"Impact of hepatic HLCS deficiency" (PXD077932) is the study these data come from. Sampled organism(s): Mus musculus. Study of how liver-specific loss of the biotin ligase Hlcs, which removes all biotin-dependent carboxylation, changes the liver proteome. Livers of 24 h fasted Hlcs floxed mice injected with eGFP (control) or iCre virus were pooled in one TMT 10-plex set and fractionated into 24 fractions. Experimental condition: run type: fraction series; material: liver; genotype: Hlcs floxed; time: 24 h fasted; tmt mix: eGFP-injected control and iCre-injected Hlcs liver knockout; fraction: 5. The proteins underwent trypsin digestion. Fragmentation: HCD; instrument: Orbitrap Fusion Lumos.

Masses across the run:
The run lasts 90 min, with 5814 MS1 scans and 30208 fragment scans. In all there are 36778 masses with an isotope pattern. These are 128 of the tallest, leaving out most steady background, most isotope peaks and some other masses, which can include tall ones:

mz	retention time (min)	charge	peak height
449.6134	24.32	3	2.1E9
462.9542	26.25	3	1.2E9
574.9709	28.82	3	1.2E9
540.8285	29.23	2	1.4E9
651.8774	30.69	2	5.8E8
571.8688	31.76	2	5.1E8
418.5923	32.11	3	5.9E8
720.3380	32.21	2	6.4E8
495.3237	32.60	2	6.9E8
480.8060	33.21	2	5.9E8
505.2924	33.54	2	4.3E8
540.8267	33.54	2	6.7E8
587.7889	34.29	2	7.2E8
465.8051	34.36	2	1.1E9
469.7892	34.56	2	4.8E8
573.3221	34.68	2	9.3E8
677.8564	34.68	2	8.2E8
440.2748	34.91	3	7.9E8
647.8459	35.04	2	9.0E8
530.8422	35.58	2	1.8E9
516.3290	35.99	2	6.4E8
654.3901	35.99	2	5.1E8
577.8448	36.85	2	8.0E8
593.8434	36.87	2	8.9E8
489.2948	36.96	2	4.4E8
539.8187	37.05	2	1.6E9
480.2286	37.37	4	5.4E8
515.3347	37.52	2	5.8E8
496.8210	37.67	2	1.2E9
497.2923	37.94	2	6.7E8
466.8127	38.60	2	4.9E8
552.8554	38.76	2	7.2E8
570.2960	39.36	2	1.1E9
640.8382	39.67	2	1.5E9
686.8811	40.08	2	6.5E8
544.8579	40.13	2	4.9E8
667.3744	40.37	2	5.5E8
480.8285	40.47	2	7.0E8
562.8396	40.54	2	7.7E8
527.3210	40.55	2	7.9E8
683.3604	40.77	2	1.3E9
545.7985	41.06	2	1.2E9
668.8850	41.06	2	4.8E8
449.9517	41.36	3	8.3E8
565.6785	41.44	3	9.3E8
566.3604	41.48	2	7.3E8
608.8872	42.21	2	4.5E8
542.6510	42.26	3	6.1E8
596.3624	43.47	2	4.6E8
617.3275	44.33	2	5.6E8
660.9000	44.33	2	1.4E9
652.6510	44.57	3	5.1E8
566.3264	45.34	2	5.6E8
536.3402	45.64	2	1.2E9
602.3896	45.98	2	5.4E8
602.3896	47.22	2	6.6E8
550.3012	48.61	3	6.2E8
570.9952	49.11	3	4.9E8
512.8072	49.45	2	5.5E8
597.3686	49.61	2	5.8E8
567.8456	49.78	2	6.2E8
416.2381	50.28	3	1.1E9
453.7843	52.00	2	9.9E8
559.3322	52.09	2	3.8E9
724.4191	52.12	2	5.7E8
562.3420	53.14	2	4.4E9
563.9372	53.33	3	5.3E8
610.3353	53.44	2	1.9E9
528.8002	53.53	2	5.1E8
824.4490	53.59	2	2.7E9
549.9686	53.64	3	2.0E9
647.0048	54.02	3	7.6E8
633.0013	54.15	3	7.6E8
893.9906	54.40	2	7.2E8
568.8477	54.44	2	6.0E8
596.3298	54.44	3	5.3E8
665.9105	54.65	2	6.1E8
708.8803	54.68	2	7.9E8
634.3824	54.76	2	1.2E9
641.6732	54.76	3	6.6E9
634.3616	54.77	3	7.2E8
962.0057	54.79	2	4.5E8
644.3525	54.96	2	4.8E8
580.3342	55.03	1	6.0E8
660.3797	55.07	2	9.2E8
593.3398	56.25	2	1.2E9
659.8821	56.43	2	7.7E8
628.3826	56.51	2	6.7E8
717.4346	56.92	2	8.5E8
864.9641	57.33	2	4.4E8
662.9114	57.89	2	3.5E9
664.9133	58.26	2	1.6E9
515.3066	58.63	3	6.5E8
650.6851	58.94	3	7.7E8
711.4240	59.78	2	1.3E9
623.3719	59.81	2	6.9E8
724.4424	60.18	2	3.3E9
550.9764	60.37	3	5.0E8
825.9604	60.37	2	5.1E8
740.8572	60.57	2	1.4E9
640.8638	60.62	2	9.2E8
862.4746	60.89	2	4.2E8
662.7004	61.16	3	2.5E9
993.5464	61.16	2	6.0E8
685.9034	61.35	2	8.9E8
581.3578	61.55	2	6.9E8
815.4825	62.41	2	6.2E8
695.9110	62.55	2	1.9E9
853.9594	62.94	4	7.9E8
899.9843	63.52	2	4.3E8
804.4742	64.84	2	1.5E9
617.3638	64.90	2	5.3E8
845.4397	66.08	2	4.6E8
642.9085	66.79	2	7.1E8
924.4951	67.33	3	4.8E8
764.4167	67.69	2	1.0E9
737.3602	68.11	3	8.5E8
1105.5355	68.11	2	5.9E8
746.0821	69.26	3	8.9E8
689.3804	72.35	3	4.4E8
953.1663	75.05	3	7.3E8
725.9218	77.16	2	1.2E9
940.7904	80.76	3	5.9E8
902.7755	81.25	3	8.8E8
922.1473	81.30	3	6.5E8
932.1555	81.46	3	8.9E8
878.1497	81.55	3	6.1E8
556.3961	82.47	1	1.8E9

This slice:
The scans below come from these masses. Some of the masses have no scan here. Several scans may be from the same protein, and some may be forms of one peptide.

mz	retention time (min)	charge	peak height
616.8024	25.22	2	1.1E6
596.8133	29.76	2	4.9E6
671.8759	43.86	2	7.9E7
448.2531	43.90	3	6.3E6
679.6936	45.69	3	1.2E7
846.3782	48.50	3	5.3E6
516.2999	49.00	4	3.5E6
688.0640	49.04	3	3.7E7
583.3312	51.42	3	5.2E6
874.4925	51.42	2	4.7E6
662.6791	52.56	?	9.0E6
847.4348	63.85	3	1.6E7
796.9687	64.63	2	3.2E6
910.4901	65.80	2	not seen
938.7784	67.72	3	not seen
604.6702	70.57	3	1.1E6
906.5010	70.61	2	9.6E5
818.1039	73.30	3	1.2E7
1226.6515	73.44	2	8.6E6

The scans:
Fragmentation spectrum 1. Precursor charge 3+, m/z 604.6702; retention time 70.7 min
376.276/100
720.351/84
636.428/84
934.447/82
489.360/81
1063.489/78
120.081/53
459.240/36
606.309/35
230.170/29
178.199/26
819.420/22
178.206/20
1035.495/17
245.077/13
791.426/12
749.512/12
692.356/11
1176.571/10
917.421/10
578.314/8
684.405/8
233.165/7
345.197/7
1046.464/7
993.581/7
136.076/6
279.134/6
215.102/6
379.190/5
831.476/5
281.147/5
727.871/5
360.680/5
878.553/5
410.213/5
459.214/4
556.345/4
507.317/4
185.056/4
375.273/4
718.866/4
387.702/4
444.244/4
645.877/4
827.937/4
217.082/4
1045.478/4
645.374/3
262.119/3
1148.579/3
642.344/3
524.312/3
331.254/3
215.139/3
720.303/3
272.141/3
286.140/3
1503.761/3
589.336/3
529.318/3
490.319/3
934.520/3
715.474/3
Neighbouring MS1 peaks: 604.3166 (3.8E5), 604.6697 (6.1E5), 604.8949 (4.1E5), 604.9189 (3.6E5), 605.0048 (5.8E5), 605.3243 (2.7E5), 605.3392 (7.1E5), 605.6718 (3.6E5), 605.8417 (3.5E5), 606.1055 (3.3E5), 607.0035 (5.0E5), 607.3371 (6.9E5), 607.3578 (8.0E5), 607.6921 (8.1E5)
What each peak is: y(1) (376.276) | b(4) (720.351) | y(3) (636.428) | b(6) (934.447) | y(2) (489.360) | b(7) (1063.489) | imm F (120.081) | b(2) (459.240) | b(3) (606.309) | intact tag (230.170) | b(5) (819.420) | a(7) (1035.495) | internal DE (245.077) | a(5) (791.426) | y(4) (749.512) | a(4) (692.356) | b(8) (1176.571) | b(6)-NH3 (917.421) | a(3) (578.314) | b(1) (345.197) | b(7)-NH3 (1046.464) | y(6) (993.581) | internal VD (215.102) | y(5) (878.553) | internal DE-CO (217.082) | b(7)-H2O (1045.478) | internal NF (262.119) | a(8) (1148.579)
Sequence: (tmt)-DNFNVDEIFLK(tmt) (confidence 99%)
From: Ras-related protein Rab-12 (Rab12, P35283)

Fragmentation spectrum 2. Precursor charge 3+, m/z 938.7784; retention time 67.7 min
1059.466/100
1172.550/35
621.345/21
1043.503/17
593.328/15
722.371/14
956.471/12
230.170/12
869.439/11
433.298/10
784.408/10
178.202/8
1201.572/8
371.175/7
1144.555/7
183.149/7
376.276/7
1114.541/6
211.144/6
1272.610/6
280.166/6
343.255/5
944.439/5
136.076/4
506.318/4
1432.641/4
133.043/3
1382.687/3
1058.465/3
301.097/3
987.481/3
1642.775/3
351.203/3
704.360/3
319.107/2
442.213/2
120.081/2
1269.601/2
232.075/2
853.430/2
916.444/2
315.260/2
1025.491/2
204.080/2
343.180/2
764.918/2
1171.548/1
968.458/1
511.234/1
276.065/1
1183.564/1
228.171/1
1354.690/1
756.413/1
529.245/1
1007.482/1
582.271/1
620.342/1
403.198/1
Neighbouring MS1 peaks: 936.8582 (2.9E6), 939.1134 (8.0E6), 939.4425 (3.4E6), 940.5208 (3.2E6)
What each peak is: b(6) (1059.466) | b(7) (1172.550) | b(3) (621.345) | y(7) (1043.503) | y(3) (593.328) | y(4) (722.371) | y(6) (956.471) | intact tag (230.170) | y(5) (869.439) | y(2) (433.298) | b(4) (784.408) | y(9) (1201.572) | internal PLC(cam) (371.175) | a(7) (1144.555) | internal IP-CO (183.149) | y(1) (376.276) | y(8) (1114.541) | internal IP (211.144) | y(10) (1272.610) | b(1) (343.255) | b(5) (944.439) | imm Y (136.076) | b(2) (506.318) | y(11) (1432.641) | imm C(cam) (133.043) | b(9) (1382.687) | internal C(cam)AS-H2O (301.097) | y(13) (1642.775) | y(4)-H2O (704.360) | internal C(cam)AS (319.107) | internal PLC(cam)A (442.213) | imm F (120.081) | b(8) (1269.601) | internal C(cam)A (232.075) | a(5) (916.444) | a(1) (315.260) | y(7)-H2O (1025.491) | internal C(cam)A-CO (204.080) | internal C(cam)D (276.065) | y(9)-H2O (1183.564) | a(9) (1354.690) | a(4) (756.413) | internal PLC(cam)AS (529.245)
Sequence: (tmt)-LYDYC(cam)DIPLC(cam)ASASSFEC(cam)GK(tmt) (confidence 99%)
From: Plasminogen (Plg, P20918)

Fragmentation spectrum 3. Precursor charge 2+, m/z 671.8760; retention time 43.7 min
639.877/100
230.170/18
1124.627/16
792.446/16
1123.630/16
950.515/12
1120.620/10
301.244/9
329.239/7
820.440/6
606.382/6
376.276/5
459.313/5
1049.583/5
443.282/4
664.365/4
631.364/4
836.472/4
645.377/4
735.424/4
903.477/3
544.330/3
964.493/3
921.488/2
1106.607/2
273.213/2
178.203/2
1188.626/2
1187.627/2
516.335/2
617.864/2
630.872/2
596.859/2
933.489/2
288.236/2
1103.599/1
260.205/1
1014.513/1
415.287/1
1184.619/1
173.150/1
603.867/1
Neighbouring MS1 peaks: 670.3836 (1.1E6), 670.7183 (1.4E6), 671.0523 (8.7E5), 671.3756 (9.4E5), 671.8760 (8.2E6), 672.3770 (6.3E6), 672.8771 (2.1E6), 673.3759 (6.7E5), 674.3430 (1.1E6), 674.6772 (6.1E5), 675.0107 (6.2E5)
What each peak is: prec-CH4SO^2+ (639.877) | intact tag (230.170) | a(5) (792.446) | y(6)-CH4SO (950.515) | a(1) (301.244) | b(1) (329.239) | b(5) (820.440) | y(3)-CH4SO (606.382) | y(1) (376.276) | y(2)-CH4SO (459.313) | b(2) (443.282) | y(5)-CH4SO (836.472) | y(4)-CH4SO (735.424) | b(6)-CH4SO (903.477) | b(3) (544.330) | a(3) (516.335) | y(6) (1014.513) | a(2) (415.287)
Sequence: (tmt)-VNTEFM(ox)K(tmt) (confidence 90%)
From: Tripeptidyl-peptidase 1 (Tpp1, O89023)

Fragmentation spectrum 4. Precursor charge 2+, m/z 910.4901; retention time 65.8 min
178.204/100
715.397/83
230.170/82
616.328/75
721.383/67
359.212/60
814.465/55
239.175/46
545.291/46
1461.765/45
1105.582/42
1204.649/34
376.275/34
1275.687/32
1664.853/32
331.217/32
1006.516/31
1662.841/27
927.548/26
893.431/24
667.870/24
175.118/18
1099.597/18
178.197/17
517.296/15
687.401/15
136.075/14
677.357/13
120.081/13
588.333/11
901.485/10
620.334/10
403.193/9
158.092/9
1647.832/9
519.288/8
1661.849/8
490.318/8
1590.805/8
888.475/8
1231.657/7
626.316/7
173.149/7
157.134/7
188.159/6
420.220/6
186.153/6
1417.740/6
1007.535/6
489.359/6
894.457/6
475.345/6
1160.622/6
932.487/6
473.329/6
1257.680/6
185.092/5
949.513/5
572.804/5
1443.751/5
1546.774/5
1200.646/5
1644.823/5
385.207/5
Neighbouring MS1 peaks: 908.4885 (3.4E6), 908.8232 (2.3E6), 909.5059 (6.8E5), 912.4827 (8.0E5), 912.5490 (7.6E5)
What each peak is: b(4) (715.397) | intact tag (230.170) | b(3) (616.328) | y(7) (721.383) | b(1) (359.212) | b(5) (814.465) | b(2) (545.291) | y(14) (1461.765) | y(11) (1105.582) | y(12) (1204.649) | y(13) (1275.687) | a(1) (331.217) | y(10) (1006.516) | b(6) (927.548) | y(9) (893.431) | y(1) (175.118) | b(8) (1099.597) | a(2) (517.296) | a(4) (687.401) | a(3) (588.333) | prec-H2O^2+ (901.485) | y(6) (620.334) | y(4)-NH3 (403.193) | y(1)-NH3 (158.092) | y(5) (519.288) | y(4) (420.220) | y(13)-H2O (1257.680) | y(14)-H2O (1443.751) | b(9) (1200.646) | internal VLGD (385.207)
Sequence: (tmt)-EWAVVLGDTTVTSGR (confidence 99%)
From: SPRY domain-containing protein 4 (Spryd4, Q91WK1)

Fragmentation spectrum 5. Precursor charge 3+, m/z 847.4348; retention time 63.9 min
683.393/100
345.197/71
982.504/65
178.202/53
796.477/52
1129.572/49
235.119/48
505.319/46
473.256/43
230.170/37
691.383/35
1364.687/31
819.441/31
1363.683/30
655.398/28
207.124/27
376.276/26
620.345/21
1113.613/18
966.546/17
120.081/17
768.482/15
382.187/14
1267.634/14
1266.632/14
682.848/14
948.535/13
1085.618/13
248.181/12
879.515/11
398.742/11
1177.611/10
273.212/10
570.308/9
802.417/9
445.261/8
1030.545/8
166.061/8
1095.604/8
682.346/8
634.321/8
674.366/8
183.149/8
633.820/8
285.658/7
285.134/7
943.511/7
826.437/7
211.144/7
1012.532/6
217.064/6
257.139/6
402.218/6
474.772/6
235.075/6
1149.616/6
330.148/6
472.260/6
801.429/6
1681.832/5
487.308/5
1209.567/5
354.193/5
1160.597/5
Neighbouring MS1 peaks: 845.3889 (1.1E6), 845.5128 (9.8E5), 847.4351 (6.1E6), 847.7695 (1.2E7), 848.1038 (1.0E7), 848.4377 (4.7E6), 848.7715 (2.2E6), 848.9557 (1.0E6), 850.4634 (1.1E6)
What each peak is: b(5) (683.393) | b(1) (345.197) | y(6) (982.504) | b(6) (796.477) | y(7) (1129.572) | internal PH (235.119) | y(2) (505.319) | b(3) (473.256) | intact tag (230.170) | y(4) (691.383) | y(9) iso1 (1364.687) | y(5) (819.441) | y(9) (1363.683) | a(5) (655.398) | internal PH-CO (207.124) | y(1) (376.276) | y(3) (620.345) | b(9)-CH4SO (1113.613) | b(8)-CH4SO (966.546) | imm F (120.081) | a(6) (768.482) | internal FPH (382.187) | y(8) iso1 (1267.634) | y(8) (1266.632) | b(7)-CH4SO (879.515) | b(9) (1177.611) | b(4) (570.308) | y(5)-NH3 (802.417) | a(3) (445.261) | b(8) (1030.545) | y(9)^2+ (682.346) | y(8)^2+ iso1 (634.321) | internal PI-CO (183.149) | y(8)^2+ (633.820) | internal HF (285.134) | b(7) (943.511) | internal PI (211.144) | b(8)-H2O (1012.532) | internal M(ox)S-H2O (217.064) | internal HF-CO (257.139) | b(2) (402.218) | internal M(ox)S (235.075) | a(9) (1149.616) | y(5)-H2O (801.429) | y(2)-H2O (487.308)
Sequence: (tmt)-N(deam)GAPIIM(ox)SFPHFYQADEK(tmt) (confidence 99%)
From: Lysosome membrane protein 2 (Scarb2, O35114)

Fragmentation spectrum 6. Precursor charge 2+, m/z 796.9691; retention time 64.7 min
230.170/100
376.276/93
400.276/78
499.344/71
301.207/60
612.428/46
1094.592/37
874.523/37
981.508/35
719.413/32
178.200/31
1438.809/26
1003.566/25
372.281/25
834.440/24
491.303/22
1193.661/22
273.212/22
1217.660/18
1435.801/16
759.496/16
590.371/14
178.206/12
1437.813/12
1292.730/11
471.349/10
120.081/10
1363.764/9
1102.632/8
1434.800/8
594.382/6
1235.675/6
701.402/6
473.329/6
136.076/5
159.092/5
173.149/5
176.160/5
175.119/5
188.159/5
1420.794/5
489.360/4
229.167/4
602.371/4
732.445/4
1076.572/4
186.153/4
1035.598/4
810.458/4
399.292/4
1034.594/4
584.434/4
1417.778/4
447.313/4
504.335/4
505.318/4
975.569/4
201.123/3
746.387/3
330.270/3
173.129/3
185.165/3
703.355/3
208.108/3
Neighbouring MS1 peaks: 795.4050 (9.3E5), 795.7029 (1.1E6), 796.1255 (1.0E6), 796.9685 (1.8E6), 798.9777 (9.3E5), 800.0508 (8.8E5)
What each peak is: intact tag (230.170) | y(1) (376.276) | b(2) (400.276) | b(3) (499.344) | b(1) (301.207) | b(4) (612.428) | y(7) (1094.592) | b(6) (874.523) | y(6) (981.508) | y(4) (719.413) | b(7) (1003.566) | a(2) (372.281) | y(5) (834.440) | y(2) (491.303) | y(8) (1193.661) | a(1) (273.212) | b(9) (1217.660) | b(5) (759.496) | y(3) (590.371) | y(9) (1292.730) | a(3) (471.349) | imm F (120.081) | b(8) (1102.632) | y(4)-H2O (701.402) | y(7)-H2O (1076.572) | a(4) (584.434) | a(7) (975.569)
Sequence: (tmt)-AVVLFDEVDK(tmt) (confidence 99%)
From: Mitochondrial disaggregase (Clpb, Q60649)

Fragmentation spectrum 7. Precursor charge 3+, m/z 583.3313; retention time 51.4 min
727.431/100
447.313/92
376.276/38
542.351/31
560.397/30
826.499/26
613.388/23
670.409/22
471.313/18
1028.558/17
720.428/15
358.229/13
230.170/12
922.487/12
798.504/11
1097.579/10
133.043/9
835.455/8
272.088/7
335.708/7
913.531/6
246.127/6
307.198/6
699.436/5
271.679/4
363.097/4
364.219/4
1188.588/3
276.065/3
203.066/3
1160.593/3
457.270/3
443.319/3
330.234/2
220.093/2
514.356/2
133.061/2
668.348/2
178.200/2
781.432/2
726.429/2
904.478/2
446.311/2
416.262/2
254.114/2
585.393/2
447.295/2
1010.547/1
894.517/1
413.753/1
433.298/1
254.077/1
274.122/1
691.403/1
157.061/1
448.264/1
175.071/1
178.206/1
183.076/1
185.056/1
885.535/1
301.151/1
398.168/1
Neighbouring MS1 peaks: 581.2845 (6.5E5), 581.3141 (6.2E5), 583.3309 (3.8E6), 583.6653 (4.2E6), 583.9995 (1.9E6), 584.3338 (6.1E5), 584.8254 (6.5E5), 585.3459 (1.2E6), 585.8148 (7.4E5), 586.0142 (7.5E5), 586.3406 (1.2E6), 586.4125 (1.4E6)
What each peak is: b(6) (727.431) | y(2) (447.313) | y(1) (376.276) | b(3) (542.351) | y(3) (560.397) | b(7) (826.499) | b(4) (613.388) | b(5) (670.409) | b(2) (471.313) | b(9) (1028.558) | y(4) (720.428) | b(1) (358.229) | intact tag (230.170) | y(6) (922.487) | a(7) (798.504) | imm C(cam) (133.043) | y(5) (835.455) | b(8) (913.531) | internal C(cam)L-CO (246.127) | a(6) (699.436) | internal SDC(cam) (363.097) | b(10) (1188.588) | internal DC(cam) (276.065) | internal SD (203.066) | a(10) (1160.593) | a(2) (443.319) | a(1) (330.234) | a(3) (514.356) | y(6)-H2O (904.478) | a(4) (585.393) | b(9)-H2O (1010.547) | internal C(cam)L (274.122) | internal SD-CO (175.071) | internal SD-H2O (185.056) | a(8) (885.535) | internal GGVS (301.151)
Sequence: (tmt)-QLAAGGVSDC(cam)LAK(tmt) (confidence 99%)
From: Plasminogen (Plg, P20918)

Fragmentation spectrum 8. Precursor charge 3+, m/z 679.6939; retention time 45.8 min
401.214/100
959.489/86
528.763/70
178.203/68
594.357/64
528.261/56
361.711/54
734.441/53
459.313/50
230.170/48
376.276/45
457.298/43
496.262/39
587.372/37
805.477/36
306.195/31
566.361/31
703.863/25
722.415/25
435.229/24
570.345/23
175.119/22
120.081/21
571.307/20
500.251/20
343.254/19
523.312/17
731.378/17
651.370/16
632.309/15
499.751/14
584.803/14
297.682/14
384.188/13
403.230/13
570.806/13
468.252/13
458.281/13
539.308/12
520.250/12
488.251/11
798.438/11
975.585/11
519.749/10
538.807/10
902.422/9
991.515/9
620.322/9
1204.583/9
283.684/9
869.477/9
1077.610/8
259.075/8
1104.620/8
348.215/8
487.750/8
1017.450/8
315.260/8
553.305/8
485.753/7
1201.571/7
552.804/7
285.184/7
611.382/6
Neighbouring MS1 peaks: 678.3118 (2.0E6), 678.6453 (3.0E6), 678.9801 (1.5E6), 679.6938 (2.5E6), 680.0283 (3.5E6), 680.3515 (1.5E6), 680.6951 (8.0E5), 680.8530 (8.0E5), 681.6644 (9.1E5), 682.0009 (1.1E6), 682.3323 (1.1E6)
What each peak is: b(7)^2+ iso1 (528.763) | b(3) (594.357) | b(7)^2+ (528.261) | b(4)^2+ (361.711) | y(4)-CH4SO (734.441) | y(2)-CH4SO (459.313) | intact tag (230.170) | y(1) (376.276) | b(2) (457.298) | y(3)-CH4SO (587.372) | y(5)-CH4SO (805.477) | a(3) (566.361) | b(4) (722.415) | b(5)^2+ (435.229) | imm F (120.081) | b(1) (343.254) | y(2) (523.312) | y(3) (651.370) | b(6)^2+ (499.751) | b(8)^2+ (584.803) | b(3)^2+ (297.682) | b(7)-NH3^2+ iso1 (520.250) | y(4) (798.438) | y(7)-CH4SO (975.585) | b(7)-NH3^2+ (519.749) | b(7)-CH4SO (991.515) | b(9)^2+ (620.322) | y(5) (869.477) | y(8)-CH4SO (1104.620) | a(1) (315.260)
Sequence: (tmt)-LNHQM(ox)EGLAFQM(ox)K(tmt) (confidence 99%)
From: Apolipoprotein A-IV (Apoa4, P06728)

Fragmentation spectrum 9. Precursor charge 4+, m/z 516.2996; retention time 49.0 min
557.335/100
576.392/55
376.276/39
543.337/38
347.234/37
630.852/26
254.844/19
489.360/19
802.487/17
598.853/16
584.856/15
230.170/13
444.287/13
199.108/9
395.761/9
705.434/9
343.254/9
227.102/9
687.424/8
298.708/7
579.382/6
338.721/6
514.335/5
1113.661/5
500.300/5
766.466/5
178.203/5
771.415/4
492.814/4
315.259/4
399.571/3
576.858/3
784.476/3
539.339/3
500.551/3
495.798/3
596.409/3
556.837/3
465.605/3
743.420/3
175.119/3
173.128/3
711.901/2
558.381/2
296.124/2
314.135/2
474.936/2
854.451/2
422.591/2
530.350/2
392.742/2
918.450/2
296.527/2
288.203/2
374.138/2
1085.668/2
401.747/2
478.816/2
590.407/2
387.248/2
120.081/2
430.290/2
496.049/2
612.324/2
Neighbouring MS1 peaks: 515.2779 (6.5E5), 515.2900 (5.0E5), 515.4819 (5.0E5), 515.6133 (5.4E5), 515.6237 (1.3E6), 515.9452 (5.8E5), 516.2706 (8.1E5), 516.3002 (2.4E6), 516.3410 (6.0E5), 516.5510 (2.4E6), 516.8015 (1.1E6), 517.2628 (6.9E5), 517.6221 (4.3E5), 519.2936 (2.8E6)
What each peak is: b(8)^2+ (557.335) | y(3) (576.392) | y(1) (376.276) | b(4)^2+ (347.234) | b(9)^2+ (630.852) | y(2) (489.360) | y(5) (802.487) | intact tag (230.170) | b(6)^2+ (444.287) | internal PE-CO (199.108) | b(5)^2+ (395.761) | y(4) (705.434) | b(1) (343.254) | internal PE (227.102) | y(4)-H2O (687.424) | b(3)^2+ (298.708) | b(3)-NH3 (579.382) | b(4)-NH3^2+ (338.721) | b(8) (1113.661) | prec-CH4SO^4+ (500.300) | b(7)^2+ (492.814) | a(1) (315.259) | y(5)-H2O (784.476) | prec-CH4SO^4+ iso1 (500.551) | b(3) (596.409) | y(3)-H2O (558.381) | internal PES-H2O (296.124) | internal PES (314.135) | y(5)-H2O^2+ (392.742) | internal PEM(ox) (374.138) | a(8) (1085.668) | y(5)^2+ (401.747) | b(5)-NH3^2+ (387.248)
Sequence: (tmt)-LPRPPPPEM(ox)PESLK(tmt) (confidence 99%)
From: Solute carrier family 25 member 3 (Slc25a3, Q8VEM8)

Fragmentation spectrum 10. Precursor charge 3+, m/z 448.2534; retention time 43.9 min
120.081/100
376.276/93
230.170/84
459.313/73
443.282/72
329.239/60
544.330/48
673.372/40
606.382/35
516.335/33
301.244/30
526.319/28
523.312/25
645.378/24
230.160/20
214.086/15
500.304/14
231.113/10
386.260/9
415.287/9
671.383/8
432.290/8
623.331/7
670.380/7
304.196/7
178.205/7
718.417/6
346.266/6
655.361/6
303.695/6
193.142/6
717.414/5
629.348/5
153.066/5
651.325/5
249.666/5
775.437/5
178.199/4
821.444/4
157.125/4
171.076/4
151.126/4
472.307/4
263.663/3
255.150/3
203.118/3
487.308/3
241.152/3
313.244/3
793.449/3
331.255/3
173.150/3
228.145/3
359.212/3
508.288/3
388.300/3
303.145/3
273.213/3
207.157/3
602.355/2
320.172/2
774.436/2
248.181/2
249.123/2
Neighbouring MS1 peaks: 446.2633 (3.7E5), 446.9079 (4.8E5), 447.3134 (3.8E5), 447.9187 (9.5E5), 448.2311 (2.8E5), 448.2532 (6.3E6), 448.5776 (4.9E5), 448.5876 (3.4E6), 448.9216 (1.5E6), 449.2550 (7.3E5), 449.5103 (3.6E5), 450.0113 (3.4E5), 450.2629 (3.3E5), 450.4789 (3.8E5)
Same neutral mass as scan 3, at another charge and at about the same time. Shared peaks include scan 3's b(1), b(2), b(3) and y(1).
What each peak is: imm F (120.081) | y(1) (376.276) | intact tag (230.170) | y(2)-CH4SO (459.313) | b(2) (443.282) | b(1) (329.239) | b(3) (544.330) | b(4) (673.372) | y(3)-CH4SO (606.382) | a(3) (516.335) | a(1) (301.244) | b(3)-H2O (526.319) | y(2) (523.312) | a(4) (645.378) | a(2) (415.287) | y(3) (670.380) | b(4)-H2O (655.361)
Sequence: (tmt)-VNTEFM(ox)K(tmt) (confidence 99%)
From: Tripeptidyl-peptidase 1 (Tpp1, O89023)

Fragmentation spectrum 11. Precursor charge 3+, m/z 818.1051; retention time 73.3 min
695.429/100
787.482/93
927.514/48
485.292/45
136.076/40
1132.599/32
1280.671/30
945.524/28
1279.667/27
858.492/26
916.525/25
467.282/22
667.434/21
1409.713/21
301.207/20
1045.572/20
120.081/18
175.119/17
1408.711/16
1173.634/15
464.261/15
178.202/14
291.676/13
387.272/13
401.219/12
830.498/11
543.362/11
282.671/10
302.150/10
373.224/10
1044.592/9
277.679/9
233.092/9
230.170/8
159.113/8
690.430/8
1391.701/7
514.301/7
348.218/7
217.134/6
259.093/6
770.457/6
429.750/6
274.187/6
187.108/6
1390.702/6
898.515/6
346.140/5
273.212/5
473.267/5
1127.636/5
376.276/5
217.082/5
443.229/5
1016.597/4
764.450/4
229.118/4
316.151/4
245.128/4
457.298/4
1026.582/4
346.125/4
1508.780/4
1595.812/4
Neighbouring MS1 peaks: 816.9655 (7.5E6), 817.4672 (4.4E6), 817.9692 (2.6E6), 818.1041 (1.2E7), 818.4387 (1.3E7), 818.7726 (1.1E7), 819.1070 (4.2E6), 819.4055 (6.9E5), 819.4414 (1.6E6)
What each peak is: b(5) (695.429) | y(7) (787.482) | b(7)-H2O (927.514) | b(3) (485.292) | imm Y (136.076) | y(10) (1132.599) | y(11) iso1 (1280.671) | b(7) (945.524) | y(11) (1279.667) | b(6) (858.492) | y(8) (916.525) | b(3)-H2O (467.282) | a(5) (667.434) | y(12) iso1 (1409.713) | b(1) (301.207) | y(9) (1045.572) | imm F (120.081) | y(1) (175.119) | y(12) (1408.711) | b(9) (1173.634) | y(3) (387.272) | internal PFGV (401.219) | a(6) (830.498) | y(5) (543.362) | internal PFG (302.150) | b(8) (1044.592) | intact tag (230.170) | internal SV-CO (159.113) | y(6) (690.430) | y(12)-H2O iso1 (1391.701) | internal PFGVI (514.301) | internal PF-CO (217.134) | internal EE (259.093) | y(7)-NH3 (770.457) | y(2) (274.187) | internal SV (187.108) | y(12)-H2O (1390.702) | y(8)-H2O (898.515) | a(1) (273.212) | internal SE (217.082) | a(8) (1016.597) | internal VE (229.118) | internal SVE (316.151) | internal PF (245.128) | a(3) (457.298) | b(8)-H2O (1026.582) | internal SEE (346.125)
Sequence: (tmt)-APSPLYSVEFSEEPFGVIVR (confidence 99%)
From: Lysosomal alpha-glucosidase (Gaa, P70699)

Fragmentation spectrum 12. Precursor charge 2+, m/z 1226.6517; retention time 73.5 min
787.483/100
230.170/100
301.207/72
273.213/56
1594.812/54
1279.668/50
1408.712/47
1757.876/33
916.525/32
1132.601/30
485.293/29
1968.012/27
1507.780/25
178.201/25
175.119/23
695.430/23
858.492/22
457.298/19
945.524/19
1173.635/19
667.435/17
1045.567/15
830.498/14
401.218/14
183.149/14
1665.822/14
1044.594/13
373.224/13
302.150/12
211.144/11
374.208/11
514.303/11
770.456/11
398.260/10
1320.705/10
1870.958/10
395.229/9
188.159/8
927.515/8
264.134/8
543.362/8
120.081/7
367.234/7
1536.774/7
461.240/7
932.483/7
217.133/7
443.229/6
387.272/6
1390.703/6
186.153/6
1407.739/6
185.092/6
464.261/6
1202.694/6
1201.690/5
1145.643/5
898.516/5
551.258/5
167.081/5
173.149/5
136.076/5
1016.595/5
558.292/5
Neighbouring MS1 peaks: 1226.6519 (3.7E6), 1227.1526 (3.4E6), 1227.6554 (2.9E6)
Same neutral mass as scan 11, in a different charge state and at about the same time. The peaks in common include that scan's y(3), y(5), y(7), y(8), y(9), y(10), y(11) and y(12).
What each peak is: y(7) (787.483) | intact tag (230.170) | b(1) (301.207) | a(1) (273.213) | y(14) (1594.812) | y(11) (1279.668) | y(12) (1408.712) | y(15) (1757.876) | y(8) (916.525) | y(10) (1132.601) | b(3) (485.293) | y(17) (1968.012) | y(13) (1507.780) | y(1) (175.119) | b(5) (695.430) | b(6) (858.492) | a(3) (457.298) | b(7) (945.524) | b(9) (1173.635) | a(5) (667.435) | y(9) (1045.567) | a(6) (830.498) | internal PFGV (401.218) | internal PL-CO (183.149) | b(13) (1665.822) | b(8) (1044.594) | internal PFG (302.150) | internal PL (211.144) | internal PLY (374.208) | internal PFGVI (514.303) | y(7)-NH3 (770.456) | b(2) (398.260) | b(10) (1320.705) | y(16) (1870.958) | internal PSPL (395.229) | b(7)-H2O (927.515) | y(5) (543.362) | imm F (120.081) | b(12) (1536.774) | internal SPLY (461.240) | y(3) (387.272) | y(12)-H2O (1390.703) | b(11) (1407.739) | internal PS (185.092) | a(9) (1145.643) | y(8)-H2O (898.516) | internal PS-H2O (167.081) | imm Y (136.076) | a(8) (1016.595) | y(10)-NH3^2+ (558.292)
Sequence: (tmt)-APSPLYSVEFSEEPFGVIVR (confidence 99%)
From: Lysosomal alpha-glucosidase (Gaa, P70699)

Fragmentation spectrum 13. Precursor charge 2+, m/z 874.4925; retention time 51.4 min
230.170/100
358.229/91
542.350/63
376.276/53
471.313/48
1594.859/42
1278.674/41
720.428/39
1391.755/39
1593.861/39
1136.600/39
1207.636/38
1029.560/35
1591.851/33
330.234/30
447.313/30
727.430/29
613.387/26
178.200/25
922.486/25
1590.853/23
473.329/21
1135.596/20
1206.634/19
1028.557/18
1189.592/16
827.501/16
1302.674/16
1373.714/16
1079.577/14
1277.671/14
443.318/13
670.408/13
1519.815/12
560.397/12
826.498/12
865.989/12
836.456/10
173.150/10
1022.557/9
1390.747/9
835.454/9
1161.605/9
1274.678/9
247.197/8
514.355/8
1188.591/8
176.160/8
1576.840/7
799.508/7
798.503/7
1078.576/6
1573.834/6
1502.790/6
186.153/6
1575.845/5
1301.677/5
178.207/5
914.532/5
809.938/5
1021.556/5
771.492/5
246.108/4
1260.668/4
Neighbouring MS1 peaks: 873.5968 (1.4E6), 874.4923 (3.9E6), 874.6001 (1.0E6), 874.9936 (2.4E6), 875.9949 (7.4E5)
Same neutral mass as scan 7, in a different charge state and at about the same time. The peaks in common include scan 7's b(9), b(10), y(1), y(2), y(3), y(4), y(5) and y(6).
What each peak is: intact tag (230.170) | b(1) (358.229) | b(3) (542.350) | y(1) (376.276) | b(2) (471.313) | y(4) (720.428) | a(1) (330.234) | y(2) (447.313) | b(6) (727.430) | b(4) (613.387) | y(6) (922.486) | y(9) (1135.596) | y(10) (1206.634) | b(9) (1028.557) | y(11) (1277.671) | a(2) (443.318) | b(5) (670.408) | y(3) (560.397) | b(7) (826.498) | y(12) (1390.747) | y(5) (835.454) | a(3) (514.355) | b(10) (1188.591) | a(7) iso1 (799.508) | a(7) (798.503) | y(8) (1078.576) | b(11) (1301.677) | y(7) (1021.556)
Sequence: (tmt)-QLAAGGVSDC(cam)LAK(tmt) (confidence 99%)
From: Plasminogen (Plg, P20918)

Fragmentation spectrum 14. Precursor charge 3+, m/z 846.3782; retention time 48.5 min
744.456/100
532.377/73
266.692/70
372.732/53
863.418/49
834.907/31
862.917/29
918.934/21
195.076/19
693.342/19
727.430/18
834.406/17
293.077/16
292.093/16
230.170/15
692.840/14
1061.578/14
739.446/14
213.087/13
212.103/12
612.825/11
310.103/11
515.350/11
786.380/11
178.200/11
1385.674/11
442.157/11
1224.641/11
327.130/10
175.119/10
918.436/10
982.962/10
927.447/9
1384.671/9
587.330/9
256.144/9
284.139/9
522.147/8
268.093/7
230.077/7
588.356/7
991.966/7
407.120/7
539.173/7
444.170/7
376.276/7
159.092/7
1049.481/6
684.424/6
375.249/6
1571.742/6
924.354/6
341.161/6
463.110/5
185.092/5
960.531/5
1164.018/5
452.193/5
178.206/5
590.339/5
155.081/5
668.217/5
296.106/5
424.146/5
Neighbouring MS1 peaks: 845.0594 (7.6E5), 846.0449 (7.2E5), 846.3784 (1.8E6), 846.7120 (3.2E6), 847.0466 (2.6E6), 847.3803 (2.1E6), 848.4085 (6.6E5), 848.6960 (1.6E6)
What each peak is: y(4) (744.456) | y(2) (532.377) | y(2)^2+ (266.692) | y(4)^2+ (372.732) | y(12)^2+ iso1 (863.418) | y(11)^2+ iso1 (834.907) | y(12)^2+ (862.917) | b(2)-NH3 (195.076) | y(9)^2+ iso1 (693.342) | y(4)-NH3 (727.430) | y(11)^2+ (834.406) | intact tag (230.170) | y(9)^2+ (692.840) | y(7) (1061.578) | internal PD (213.087) | b(2) (212.103) | y(8)^2+ (612.825) | b(3)-NH3 (310.103) | y(2)-NH3 (515.350) | y(9) iso1 (1385.674) | internal PDND (442.157) | y(8) (1224.641) | b(3) (327.130) | y(1) (175.119) | y(13)-NH3^2+ (918.436) | y(14)-NH3^2+ (982.962) | y(9) (1384.671) | internal PW-CO (256.144) | internal PW (284.139) | internal DN (230.077) | b(5)-NH3 (539.173) | internal PWC(cam) (444.170) | imm W (159.092) | internal GPW (341.161) | internal PD-CO (185.092) | y(6) (960.531) | internal GP (155.081) | b(6)-NH3 (668.217) | b(4)-NH3 (424.146)
Sequence: NPDNDEQGPWC(cam)YTTDPDK(tmt)R (confidence 99%)
From: Plasminogen (Plg, P20918)

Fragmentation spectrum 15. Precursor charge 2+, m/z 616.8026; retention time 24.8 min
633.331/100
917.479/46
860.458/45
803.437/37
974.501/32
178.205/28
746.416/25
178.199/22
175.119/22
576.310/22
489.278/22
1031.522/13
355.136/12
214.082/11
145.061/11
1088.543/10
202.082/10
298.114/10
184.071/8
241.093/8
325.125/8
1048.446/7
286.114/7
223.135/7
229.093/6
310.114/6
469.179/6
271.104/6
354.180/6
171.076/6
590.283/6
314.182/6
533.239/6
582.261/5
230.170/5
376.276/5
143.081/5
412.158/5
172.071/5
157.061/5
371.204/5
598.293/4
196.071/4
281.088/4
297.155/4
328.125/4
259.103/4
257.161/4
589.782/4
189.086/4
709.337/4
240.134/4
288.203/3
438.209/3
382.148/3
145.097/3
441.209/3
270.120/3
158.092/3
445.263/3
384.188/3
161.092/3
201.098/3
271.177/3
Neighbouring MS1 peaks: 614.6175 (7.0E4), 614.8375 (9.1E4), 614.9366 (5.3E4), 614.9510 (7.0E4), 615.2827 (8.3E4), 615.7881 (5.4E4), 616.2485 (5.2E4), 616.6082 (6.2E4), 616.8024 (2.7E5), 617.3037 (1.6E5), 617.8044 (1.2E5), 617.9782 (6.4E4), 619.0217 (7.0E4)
What each peak is: no ion series assigned
Sequence: no peptide assigned

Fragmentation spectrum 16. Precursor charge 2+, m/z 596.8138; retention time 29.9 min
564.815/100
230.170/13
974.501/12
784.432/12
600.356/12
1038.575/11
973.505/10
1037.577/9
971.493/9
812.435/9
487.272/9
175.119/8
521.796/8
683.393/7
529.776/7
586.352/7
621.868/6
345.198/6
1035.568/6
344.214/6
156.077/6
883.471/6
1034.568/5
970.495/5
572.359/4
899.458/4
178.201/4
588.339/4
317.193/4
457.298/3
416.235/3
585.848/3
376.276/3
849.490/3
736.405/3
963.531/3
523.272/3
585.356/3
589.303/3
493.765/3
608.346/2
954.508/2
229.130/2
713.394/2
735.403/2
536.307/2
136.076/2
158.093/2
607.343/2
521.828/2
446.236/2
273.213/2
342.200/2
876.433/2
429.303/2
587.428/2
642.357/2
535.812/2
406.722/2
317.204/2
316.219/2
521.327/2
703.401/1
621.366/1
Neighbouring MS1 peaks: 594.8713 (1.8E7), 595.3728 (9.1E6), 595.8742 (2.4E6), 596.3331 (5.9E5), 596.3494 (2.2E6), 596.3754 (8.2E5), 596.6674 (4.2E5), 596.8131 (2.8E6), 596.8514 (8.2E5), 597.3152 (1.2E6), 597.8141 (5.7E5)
What each peak is: prec-CH4SO^2+ (564.815) | intact tag (230.170) | y(8)-CH4SO (784.432) | b(4) (600.356) | b(6)-CH4SO (812.435) | b(3) (487.272) | y(1) (175.119) | b(5)-CH4SO (683.393) | b(1) (345.198) | b(7)-CH4SO (883.471) | a(4) (572.359) | y(3) (317.193) | b(2) (416.235) | b(8)-CH4SO (954.508) | y(2)-NH3 (229.130) | y(7)-CH4SO (713.394) | y(1)-NH3 (158.093) | y(4) (446.236) | b(6) (876.433) | y(6)-CH4SO (642.357) | a(1) (317.204)
Sequence: (tmt)-DAALM(ox)EAAR (confidence 90%)
From: Mitochondrial disaggregase (Clpb, Q60649)

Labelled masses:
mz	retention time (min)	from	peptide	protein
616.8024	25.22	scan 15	unknown	-
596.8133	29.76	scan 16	(tmt)-DAALM(ox)EAAR	Clpb
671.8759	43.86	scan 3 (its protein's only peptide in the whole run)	(tmt)-VNTEFM(ox)K(tmt)	Tpp1 (rests on one peptide)
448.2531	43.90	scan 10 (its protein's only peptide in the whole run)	(tmt)-VNTEFM(ox)K(tmt)	Tpp1 (rests on one peptide)
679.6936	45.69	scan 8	(tmt)-LNHQM(ox)EGLAFQM(ox)K(tmt)	Apoa4
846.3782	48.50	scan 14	NPDNDEQGPWC(cam)YTTDPDK(tmt)R	Plg
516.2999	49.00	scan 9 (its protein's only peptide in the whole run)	(tmt)-LPRPPPPEM(ox)PESLK(tmt)	Slc25a3 (rests on one peptide)
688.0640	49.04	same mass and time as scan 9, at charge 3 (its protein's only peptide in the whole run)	(tmt)-LPRPPPPEM(ox)PESLK(tmt)	Slc25a3 (rests on one peptide)
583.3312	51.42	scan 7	(tmt)-QLAAGGVSDC(cam)LAK(tmt)	Plg
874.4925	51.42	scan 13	(tmt)-QLAAGGVSDC(cam)LAK(tmt)	Plg
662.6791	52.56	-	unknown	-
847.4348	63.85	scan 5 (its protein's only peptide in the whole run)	(tmt)-N(deam)GAPIIM(ox)SFPHFYQADEK(tmt)	Scarb2 (rests on one peptide)
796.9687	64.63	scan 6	(tmt)-AVVLFDEVDK(tmt)	Clpb
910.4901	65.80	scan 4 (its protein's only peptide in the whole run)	(tmt)-EWAVVLGDTTVTSGR	Spryd4 (rests on one peptide)
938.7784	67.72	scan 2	(tmt)-LYDYC(cam)DIPLC(cam)ASASSFEC(cam)GK(tmt)	Plg
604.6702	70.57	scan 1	(tmt)-DNFNVDEIFLK(tmt)	Rab12
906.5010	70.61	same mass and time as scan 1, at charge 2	(tmt)-DNFNVDEIFLK(tmt)	Rab12
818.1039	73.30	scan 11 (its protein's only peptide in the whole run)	(tmt)-APSPLYSVEFSEEPFGVIVR	Gaa (rests on one peptide)
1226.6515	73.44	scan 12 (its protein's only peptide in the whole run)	(tmt)-APSPLYSVEFSEEPFGVIVR	Gaa (rests on one peptide)

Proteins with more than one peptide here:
- Scans 2, 7, 13 and 14: 3 peptides of Plasminogen (Plg, P20918). These scans cover residues 40-52, 154-172 and 551-570 of its 812 residues.
- Scans 6 and 16: 2 peptides of Mitochondrial disaggregase (Clpb, Q60649). These scans cover residues 135-143 and 419-428 of its 677 residues.